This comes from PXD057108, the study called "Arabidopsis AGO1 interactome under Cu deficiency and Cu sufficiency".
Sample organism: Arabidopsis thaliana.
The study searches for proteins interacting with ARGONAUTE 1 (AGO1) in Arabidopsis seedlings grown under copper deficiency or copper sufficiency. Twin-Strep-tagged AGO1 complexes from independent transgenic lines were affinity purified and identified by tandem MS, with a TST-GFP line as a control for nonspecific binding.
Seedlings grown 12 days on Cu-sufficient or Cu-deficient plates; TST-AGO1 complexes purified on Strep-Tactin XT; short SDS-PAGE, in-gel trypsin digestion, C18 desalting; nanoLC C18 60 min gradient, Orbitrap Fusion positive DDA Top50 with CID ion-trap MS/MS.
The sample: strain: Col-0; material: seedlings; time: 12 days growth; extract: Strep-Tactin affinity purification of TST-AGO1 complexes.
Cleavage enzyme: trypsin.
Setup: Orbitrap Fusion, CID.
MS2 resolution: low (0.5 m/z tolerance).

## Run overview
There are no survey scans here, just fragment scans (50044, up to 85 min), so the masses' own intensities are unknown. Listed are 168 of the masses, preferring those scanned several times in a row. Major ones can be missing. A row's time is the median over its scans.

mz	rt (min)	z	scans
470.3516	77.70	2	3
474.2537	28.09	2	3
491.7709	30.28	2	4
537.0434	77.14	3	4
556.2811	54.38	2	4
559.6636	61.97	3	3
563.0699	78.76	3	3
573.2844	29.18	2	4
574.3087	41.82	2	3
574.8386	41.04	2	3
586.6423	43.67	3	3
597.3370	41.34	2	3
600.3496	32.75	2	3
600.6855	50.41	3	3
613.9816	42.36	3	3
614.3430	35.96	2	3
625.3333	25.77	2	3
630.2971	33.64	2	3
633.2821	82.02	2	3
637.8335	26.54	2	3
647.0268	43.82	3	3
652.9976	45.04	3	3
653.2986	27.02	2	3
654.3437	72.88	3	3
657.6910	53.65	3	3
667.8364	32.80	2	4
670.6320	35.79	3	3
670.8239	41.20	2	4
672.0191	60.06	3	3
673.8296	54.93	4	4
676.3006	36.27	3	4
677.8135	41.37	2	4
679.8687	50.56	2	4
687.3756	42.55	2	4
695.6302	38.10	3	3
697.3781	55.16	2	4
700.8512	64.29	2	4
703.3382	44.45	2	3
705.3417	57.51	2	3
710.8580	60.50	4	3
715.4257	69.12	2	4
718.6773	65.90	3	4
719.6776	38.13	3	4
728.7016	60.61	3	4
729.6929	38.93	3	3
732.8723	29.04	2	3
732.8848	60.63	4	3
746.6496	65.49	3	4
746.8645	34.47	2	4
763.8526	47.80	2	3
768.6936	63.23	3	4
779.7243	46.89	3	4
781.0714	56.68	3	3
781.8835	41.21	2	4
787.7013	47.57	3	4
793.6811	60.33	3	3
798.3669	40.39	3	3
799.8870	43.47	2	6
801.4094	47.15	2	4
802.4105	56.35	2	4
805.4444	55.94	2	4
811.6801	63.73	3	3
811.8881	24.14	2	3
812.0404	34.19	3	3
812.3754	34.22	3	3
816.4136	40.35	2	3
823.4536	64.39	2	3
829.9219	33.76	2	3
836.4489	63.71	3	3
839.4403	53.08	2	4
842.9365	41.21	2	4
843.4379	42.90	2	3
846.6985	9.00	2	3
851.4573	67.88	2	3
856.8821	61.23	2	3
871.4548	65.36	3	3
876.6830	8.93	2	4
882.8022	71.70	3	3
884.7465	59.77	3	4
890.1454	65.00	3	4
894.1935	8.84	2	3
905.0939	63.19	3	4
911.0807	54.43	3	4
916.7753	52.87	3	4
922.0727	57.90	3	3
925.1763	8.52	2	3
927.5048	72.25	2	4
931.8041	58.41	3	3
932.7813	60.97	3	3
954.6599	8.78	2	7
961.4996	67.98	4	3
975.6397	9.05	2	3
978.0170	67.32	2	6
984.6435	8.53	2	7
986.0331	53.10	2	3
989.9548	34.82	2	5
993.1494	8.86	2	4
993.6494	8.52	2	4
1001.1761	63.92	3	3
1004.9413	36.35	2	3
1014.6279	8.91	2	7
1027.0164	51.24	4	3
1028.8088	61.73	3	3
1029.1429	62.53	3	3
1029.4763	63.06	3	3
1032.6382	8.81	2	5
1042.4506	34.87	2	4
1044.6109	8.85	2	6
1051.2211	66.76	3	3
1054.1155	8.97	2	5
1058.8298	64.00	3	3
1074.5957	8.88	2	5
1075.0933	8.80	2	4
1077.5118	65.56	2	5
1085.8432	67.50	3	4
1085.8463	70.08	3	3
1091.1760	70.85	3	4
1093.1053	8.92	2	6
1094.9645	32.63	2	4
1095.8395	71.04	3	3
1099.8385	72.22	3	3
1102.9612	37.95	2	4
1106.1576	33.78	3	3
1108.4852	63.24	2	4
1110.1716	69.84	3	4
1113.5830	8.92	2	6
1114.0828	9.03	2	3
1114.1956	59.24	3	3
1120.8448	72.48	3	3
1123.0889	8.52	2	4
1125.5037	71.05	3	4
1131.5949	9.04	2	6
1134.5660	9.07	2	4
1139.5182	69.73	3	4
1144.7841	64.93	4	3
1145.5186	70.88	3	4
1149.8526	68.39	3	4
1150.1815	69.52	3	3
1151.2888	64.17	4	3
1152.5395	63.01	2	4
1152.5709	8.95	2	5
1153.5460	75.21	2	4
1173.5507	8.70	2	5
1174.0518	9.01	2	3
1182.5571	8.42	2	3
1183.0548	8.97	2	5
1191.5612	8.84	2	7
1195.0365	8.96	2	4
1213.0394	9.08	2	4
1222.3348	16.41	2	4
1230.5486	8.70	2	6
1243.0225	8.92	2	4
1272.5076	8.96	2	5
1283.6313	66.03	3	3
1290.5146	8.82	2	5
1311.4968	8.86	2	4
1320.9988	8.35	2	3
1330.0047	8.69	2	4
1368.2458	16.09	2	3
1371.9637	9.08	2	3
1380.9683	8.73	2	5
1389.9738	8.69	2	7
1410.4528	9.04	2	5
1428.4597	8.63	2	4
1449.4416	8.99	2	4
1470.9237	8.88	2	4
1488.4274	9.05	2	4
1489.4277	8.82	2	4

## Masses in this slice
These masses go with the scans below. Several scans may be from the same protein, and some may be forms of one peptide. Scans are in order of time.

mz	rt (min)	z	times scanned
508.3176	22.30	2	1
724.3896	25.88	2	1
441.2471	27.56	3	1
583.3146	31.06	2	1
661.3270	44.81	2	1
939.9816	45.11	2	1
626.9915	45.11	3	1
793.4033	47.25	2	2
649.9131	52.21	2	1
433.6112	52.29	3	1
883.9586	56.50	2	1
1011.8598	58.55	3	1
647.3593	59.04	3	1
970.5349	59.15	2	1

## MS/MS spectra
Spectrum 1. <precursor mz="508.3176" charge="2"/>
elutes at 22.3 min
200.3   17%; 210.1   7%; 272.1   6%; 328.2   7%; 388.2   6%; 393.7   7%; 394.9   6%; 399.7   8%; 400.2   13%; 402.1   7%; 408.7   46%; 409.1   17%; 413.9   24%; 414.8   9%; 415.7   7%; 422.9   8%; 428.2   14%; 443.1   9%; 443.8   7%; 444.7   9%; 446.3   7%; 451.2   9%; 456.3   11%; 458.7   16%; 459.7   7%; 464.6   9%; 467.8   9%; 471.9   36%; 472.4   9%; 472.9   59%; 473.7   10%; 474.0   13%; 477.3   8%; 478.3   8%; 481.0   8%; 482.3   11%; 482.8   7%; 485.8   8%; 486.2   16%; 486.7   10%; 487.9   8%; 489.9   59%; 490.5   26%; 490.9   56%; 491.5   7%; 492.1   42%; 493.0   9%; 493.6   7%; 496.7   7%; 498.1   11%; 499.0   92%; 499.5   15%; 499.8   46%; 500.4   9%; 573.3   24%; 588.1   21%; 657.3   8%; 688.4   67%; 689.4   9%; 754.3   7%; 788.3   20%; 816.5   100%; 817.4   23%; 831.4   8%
First choice: AKKDTLLAR - 0.99
Source protein: Membrane-associated protein VIPP1, chloroplastic (VIPP1, O80796)
Explained peaks:
ion	m/z
y4	472.4
y5	573.3
y6	688.4
y7	816.5
y7(2+)	408.7
y8(2+)	472.9
b2	200.3
b3	328.2
b4	443.1
b6	657.3
precursor-H2O(2+)	499.0
y6 M+1	689.4
y7 M+1	817.4

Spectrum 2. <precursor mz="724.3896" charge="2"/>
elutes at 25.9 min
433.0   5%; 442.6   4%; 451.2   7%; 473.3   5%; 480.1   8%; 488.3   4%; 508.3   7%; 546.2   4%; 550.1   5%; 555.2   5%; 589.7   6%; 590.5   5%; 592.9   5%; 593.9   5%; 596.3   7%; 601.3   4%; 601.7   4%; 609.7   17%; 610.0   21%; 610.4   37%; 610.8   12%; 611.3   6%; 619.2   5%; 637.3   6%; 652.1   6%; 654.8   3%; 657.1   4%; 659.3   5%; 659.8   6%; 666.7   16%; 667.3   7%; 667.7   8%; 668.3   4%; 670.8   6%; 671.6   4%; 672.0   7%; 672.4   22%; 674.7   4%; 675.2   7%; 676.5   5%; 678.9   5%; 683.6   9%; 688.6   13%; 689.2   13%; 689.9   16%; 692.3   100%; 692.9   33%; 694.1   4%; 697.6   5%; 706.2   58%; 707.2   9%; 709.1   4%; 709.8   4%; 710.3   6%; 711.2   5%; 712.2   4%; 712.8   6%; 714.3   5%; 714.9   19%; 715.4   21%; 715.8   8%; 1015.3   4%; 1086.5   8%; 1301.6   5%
First choice: M[Oxidation]RQATAQVLASQK - 0.90
Source protein: Membrane-associated protein VIPP1, chloroplastic (VIPP1, O80796)
Explained peaks:
ion	m/z
y5	546.2
b6	675.2
b10	1086.5
b12	1301.6
precursor-H2O(2+)	715.4

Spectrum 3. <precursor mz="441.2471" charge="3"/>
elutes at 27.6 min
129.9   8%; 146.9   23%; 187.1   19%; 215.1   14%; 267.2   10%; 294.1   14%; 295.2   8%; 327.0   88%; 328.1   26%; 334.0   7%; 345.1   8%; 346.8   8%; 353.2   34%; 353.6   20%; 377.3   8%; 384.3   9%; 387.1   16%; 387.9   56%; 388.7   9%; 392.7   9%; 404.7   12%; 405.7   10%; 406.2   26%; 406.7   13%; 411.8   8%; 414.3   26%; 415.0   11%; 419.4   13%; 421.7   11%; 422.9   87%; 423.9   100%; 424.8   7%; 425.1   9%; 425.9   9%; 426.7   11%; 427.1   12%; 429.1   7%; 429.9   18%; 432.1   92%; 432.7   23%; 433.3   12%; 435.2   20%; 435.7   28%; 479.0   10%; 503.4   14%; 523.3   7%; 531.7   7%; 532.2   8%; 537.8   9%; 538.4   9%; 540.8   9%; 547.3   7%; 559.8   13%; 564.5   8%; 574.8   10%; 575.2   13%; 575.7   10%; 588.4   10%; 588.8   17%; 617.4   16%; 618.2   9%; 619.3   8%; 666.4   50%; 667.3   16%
First choice: RKSFADNATALK - 0.98
Source protein: Membrane-associated protein VIPP1, chloroplastic (VIPP1, O80796)
Explained peaks:
ion	m/z
y4	432.1
y5	503.4
y6	617.4
b6(2+)	353.2
b10(2+)	532.2
b11(2+)	588.4
b2-H2O	267.2

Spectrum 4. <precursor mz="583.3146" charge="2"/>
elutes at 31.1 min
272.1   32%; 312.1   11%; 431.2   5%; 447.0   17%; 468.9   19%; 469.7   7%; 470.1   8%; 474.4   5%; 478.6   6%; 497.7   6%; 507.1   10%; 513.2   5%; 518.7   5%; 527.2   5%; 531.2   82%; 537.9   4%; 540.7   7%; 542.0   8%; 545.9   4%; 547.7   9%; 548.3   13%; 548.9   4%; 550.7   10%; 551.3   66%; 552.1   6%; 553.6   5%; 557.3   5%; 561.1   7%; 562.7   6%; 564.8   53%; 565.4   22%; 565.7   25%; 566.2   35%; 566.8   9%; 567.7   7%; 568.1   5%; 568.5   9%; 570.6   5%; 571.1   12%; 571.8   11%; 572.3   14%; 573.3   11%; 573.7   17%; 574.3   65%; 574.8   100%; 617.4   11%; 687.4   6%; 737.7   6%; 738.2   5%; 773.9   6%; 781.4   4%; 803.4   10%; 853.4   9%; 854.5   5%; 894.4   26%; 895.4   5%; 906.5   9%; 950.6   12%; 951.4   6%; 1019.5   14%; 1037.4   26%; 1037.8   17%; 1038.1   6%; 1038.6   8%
First choice: KSFADNATALK - 0.95
Source protein: Membrane-associated protein VIPP1, chloroplastic (VIPP1, O80796)
Explained peaks:
ion	m/z
y6	617.4
y8	803.4
y9	950.6
y10	1037.4
b9	906.5
b10	1019.5
b5-H2O	531.2
precursor-H2O(2+)	574.8

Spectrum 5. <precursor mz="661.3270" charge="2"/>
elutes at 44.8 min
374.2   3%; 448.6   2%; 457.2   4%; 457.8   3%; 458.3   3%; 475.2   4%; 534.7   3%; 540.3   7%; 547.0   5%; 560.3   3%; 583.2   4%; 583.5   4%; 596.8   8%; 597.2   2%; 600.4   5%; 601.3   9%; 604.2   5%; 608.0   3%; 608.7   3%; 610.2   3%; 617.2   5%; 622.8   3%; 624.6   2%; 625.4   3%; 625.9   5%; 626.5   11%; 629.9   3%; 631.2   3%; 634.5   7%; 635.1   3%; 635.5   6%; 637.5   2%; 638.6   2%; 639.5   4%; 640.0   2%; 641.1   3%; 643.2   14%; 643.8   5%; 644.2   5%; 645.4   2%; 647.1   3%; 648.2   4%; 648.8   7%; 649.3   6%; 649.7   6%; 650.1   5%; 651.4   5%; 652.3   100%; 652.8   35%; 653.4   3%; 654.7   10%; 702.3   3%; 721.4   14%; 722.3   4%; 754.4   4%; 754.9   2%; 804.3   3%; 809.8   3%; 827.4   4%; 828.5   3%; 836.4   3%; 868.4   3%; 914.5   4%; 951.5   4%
First choice: EIKDDPFC[Carbamidomethyl]LGK - 0.99
Source protein: 2-hydroxyacyl-CoA lyase (HACL, Q9LF46)
Explained peaks:
ion	m/z
y6	721.4
y7	836.4
y8	951.5
b5	601.3
b7-H2O	827.4
precursor-H2O(2+)	652.3
y6 M+1	722.3
b7-H2O M+1	828.5

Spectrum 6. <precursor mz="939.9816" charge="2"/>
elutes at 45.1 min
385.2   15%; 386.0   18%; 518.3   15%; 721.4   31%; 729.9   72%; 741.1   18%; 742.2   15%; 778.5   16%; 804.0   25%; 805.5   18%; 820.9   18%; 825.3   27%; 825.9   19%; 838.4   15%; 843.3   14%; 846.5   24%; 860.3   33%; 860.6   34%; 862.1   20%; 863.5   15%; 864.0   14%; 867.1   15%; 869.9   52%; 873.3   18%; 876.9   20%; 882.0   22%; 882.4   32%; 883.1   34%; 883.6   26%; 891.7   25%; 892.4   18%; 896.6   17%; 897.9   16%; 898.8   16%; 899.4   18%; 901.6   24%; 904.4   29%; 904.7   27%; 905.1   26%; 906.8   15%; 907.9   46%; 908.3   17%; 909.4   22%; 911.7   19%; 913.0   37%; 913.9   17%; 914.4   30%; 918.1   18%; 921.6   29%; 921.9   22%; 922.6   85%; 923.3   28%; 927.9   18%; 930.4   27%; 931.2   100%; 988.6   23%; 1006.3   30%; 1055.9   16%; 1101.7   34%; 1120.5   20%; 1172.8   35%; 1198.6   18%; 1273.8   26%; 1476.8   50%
First choice: SFADNATALKTQLDQQK - 0.99
Source protein: Membrane-associated protein VIPP1, chloroplastic (VIPP1, O80796)
Explained peaks:
ion	m/z
y7	860.6
y8	988.6
y9	1101.7
y10	1172.8
y11	1273.8
y13(2+)	729.9
y16(2+)	896.6
b11	1120.5
b14	1476.8
b16(2+)	867.1
y3-H2O	385.2
a9	863.5
b5-NH3 or y4	518.3
precursor-H2O(2+)	931.2

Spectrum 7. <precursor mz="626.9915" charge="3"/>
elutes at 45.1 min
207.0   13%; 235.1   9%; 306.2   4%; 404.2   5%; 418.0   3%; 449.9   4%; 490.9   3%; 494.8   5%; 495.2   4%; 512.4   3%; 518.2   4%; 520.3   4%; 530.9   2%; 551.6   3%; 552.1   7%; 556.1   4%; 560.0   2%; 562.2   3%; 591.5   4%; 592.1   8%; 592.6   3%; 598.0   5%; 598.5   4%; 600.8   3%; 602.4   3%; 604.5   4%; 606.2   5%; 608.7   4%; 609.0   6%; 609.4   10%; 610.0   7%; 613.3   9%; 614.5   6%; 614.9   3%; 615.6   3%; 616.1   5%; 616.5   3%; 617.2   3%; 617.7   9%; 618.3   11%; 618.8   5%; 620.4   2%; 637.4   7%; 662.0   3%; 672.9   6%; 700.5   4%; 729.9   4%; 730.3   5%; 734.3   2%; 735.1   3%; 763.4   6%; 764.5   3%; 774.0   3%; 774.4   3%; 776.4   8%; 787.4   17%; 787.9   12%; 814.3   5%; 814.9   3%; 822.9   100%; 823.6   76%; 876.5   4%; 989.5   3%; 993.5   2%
First choice: SFADNATALKTQLDQQK - 0.99
Source protein: Membrane-associated protein VIPP1, chloroplastic (VIPP1, O80796)
Explained peaks:
ion	m/z
y8(2+)	494.8
y11(2+)	637.4
y14(2+)	787.4
y15(2+)	822.9
b2	235.1
b3	306.2
b6	606.2
y5-H2O	613.3
a2	207.0

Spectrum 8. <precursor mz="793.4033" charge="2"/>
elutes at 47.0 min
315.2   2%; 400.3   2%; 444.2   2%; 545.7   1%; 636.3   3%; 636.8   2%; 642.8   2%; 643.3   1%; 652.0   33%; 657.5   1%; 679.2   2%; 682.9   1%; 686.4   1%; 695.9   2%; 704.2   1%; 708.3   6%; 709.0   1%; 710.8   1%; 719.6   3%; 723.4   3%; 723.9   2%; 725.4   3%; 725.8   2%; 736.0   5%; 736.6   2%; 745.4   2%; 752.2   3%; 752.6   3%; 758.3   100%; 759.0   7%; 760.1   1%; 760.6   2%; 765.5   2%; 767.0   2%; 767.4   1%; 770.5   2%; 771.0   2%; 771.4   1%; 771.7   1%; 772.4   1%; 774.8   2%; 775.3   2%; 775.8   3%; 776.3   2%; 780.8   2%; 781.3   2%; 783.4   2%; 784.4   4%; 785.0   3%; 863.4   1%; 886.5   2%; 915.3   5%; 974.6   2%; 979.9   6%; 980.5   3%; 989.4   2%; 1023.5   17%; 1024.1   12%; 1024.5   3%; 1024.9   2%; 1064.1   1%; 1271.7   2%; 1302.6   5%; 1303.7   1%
First choice: GLLPDTHEFSATAAR - 0.90
Source protein: 2-hydroxyacyl-CoA lyase (HACL, Q9LF46)
Explained peaks:
ion	m/z
y7	723.4
y12	1302.6
y12(2+)	652.0
y13(2+)	708.3
y12-H2O(2+)	642.8
precursor-H2O(2+)	784.4
y12 M+1	1303.7

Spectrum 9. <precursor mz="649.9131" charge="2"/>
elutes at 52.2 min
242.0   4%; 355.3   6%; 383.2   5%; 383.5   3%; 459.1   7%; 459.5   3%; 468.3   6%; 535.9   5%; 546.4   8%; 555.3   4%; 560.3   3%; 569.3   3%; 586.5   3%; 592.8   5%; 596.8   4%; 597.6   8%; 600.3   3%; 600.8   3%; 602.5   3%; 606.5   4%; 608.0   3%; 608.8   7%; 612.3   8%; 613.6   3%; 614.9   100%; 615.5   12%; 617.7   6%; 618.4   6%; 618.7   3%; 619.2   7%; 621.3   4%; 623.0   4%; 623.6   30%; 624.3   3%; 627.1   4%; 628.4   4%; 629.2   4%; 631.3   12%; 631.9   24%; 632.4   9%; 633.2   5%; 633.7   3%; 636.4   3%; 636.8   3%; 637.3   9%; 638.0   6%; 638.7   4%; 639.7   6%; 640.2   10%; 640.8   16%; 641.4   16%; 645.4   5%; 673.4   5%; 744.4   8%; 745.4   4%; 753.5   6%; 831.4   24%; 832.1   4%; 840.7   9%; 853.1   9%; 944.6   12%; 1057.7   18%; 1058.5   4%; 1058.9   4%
First choice: LKLLSVVSGLNR - 0.99
Source protein: Plastid-lipid-associated protein 6, chloroplastic (PAP6, Q9LW57)
Explained peaks:
ion	m/z
y4	459.5
y5	546.4
y6	645.4
y7	744.4
y8	831.4
y9	944.6
y10	1057.7
b3	355.3
b4	468.3
b7	753.5
b8	840.7
y6-NH3	628.4
precursor-H2O(2+)	640.8
y7 M+1	745.4

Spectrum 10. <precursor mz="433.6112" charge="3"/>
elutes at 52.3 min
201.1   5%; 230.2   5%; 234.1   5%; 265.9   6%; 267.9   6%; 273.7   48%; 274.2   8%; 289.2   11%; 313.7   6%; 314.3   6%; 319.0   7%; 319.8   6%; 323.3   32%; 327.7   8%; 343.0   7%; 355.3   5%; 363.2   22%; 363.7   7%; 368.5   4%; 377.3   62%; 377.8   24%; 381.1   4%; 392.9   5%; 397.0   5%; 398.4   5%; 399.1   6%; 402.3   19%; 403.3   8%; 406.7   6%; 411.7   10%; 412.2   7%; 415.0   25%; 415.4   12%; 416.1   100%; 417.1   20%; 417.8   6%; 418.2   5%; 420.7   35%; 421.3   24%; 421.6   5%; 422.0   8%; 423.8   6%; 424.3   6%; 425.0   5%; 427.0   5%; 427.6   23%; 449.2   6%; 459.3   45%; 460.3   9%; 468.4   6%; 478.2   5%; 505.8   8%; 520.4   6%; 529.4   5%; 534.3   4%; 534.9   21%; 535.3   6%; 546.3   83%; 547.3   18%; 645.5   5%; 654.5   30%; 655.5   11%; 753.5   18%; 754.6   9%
Same neutral mass as scan 9, at another charge and at about the same time. The peaks in common include that scan's b3, b4, b7, y4, y5 and y6.
First choice: LKLLSVVSGLNR - 0.99
Source protein: Plastid-lipid-associated protein 6, chloroplastic (PAP6, Q9LW57)
Explained peaks:
ion	m/z
y2	289.2
y3	402.3
y4	459.3
y5	546.3
y5(2+)	273.7
y6	645.5
y6(2+)	323.3
y8(2+)	416.1
b3	355.3
b4	468.4
b6	654.5
b6(2+)	327.7
b7	753.5
b7(2+)	377.3
b8(2+)	420.7
precursor-H2O(3+)	427.6
y4 M+1	460.3
y5 M+1	547.3
b6 M+1	655.5
b7 M+1	754.6

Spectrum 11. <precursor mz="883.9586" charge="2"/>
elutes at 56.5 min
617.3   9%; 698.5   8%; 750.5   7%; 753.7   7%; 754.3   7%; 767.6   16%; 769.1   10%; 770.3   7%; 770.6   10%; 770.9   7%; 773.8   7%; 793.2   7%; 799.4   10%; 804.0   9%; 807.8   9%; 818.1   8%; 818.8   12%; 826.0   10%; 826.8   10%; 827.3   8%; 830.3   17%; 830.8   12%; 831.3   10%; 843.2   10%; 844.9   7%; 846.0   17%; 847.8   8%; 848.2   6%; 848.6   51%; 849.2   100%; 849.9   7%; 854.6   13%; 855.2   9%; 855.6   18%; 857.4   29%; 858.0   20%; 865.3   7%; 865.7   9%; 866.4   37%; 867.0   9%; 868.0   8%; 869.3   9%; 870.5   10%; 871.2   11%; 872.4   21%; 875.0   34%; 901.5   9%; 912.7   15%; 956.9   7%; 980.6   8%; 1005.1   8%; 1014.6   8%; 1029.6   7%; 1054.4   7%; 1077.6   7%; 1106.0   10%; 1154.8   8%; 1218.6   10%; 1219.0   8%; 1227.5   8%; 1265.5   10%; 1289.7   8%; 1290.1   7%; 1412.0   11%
First choice: GYKEAGFLNAVDEVVR - 0.99
Source protein: Glutamate--cysteine ligase, chloroplastic (GSH1, P46309)
Explained peaks:
ion	m/z
y5	617.3
y8	901.5
y9	1014.6
y11	1218.6
y12	1289.7
y14(2+)	773.8
y15(2+)	855.6
b8	866.4
b9	980.6
b12	1265.5
precursor-H2O(2+)	875.0

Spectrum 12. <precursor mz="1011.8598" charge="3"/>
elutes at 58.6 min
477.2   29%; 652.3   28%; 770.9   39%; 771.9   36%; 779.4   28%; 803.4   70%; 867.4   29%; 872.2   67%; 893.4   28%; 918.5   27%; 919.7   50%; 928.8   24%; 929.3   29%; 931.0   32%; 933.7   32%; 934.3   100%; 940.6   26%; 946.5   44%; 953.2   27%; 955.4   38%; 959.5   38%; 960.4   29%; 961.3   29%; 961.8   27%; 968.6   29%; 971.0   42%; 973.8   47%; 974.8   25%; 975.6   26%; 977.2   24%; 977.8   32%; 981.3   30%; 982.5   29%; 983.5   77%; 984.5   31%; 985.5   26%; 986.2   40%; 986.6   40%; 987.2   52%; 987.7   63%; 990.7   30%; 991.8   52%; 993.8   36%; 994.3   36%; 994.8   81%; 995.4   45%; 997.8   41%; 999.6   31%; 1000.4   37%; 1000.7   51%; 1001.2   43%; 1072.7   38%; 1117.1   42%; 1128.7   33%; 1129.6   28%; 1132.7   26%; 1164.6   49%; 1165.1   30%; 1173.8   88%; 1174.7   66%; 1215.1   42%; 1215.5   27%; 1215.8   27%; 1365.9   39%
First choice: SFADNATALKTQLDQQKGVVDNLVSNTR - 0.90
Source protein: Membrane-associated protein VIPP1, chloroplastic (VIPP1, O80796)
Explained peaks:
ion	m/z
y4	477.2
y7	803.4
y8	918.5
y11	1173.8
y14(2+)	779.4
y16(2+)	893.4
y20(2+)	1128.7
y21(2+)	1164.6
y22(2+)	1215.1
y24(3+)	872.2
b16(2+)	867.4
b17(2+)	931.0
b18(2+)	959.5
y11 M+1	1174.7

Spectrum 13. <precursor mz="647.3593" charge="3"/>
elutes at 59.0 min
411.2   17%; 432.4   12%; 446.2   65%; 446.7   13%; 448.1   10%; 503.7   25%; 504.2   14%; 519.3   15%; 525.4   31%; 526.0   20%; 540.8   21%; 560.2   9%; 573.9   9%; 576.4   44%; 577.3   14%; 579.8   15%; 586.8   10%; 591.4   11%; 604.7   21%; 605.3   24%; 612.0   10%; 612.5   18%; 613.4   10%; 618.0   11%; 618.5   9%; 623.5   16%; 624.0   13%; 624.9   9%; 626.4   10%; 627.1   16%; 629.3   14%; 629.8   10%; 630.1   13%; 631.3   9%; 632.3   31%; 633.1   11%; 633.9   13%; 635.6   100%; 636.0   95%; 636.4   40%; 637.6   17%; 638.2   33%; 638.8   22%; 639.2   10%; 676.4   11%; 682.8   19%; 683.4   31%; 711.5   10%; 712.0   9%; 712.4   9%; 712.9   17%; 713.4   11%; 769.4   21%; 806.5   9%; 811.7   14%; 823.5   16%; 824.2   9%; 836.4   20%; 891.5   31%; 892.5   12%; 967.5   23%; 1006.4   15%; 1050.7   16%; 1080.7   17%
First choice: KPAVVNVIIDPFAGAESGR - 0.90
Source protein: 2-hydroxyacyl-CoA lyase (HACL, Q9LF46)
Explained peaks:
ion	m/z
y4	448.1
y5	519.3
y6	576.4
y9	891.5
y9(2+)	446.2
y10	1006.4
y10(2+)	503.7
y11(2+)	560.2
b8(2+)	411.2
b10(2+)	525.4
b11(2+)	573.9
b13(2+)	683.4
b14(2+)	711.5
b16(2+)	811.7
y7-H2O	629.3
b6-H2O	591.4
y6 M+1	577.3
y9 M+1	892.5

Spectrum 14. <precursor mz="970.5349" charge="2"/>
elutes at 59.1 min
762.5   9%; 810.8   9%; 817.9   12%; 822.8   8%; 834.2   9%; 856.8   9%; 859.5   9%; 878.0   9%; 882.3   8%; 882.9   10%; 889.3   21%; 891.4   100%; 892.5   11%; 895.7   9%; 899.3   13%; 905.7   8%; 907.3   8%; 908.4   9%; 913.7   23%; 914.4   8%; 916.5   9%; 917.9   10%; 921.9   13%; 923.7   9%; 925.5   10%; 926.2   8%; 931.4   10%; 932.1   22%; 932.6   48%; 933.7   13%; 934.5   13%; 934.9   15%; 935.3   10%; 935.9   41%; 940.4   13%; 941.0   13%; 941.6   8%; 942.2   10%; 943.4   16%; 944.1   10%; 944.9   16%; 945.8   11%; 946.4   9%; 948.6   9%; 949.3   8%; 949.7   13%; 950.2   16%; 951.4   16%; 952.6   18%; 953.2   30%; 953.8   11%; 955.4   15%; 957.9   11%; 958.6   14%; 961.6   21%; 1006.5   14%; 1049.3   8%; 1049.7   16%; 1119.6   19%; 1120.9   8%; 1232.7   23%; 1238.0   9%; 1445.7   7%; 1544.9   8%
First choice: KPAVVNVIIDPFAGAESGR - 0.90
Source protein: 2-hydroxyacyl-CoA lyase (HACL, Q9LF46)
Explained peaks:
ion	m/z
y9	891.4
y10	1006.5
y11	1119.6
y12	1232.7
y14	1445.7
y15	1544.9
y16(2+)	822.8
b9	934.5
b10	1049.7
precursor-H2O(2+)	961.6
y9 M+1	892.5

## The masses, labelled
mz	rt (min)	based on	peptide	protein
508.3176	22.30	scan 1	AKKDTLLAR	VIPP1
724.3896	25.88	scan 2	M[Oxidation]RQATAQVLASQK	VIPP1
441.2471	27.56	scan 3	RKSFADNATALK	VIPP1
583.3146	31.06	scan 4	KSFADNATALK	VIPP1
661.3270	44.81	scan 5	EIKDDPFC[Carbamidomethyl]LGK	HACL
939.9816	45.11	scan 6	SFADNATALKTQLDQQK	VIPP1
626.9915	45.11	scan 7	SFADNATALKTQLDQQK	VIPP1
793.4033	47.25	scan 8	GLLPDTHEFSATAAR	HACL
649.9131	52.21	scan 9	LKLLSVVSGLNR	PAP6
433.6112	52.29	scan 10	LKLLSVVSGLNR	PAP6
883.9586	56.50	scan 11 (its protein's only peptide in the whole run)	GYKEAGFLNAVDEVVR	GSH1 (rests on one peptide)
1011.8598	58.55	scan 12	SFADNATALKTQLDQQKGVVDNLVSNTR	VIPP1
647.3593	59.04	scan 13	KPAVVNVIIDPFAGAESGR	HACL
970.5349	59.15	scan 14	KPAVVNVIIDPFAGAESGR	HACL

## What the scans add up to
- Scans 1, 2, 3, 4, 6, 7 and 12: 6 peptides of Membrane-associated protein VIPP1, chloroplastic (VIPP1, O80796). These scans cover residues 114-126, 165-194 and 205-213 of its 330 residues.
- Scans 5, 8, 13 and 14: 3 peptides of 2-hydroxyacyl-CoA lyase (HACL, Q9LF46). These scans cover residues 255-269, 337-347 and 549-567 of its 572 residues.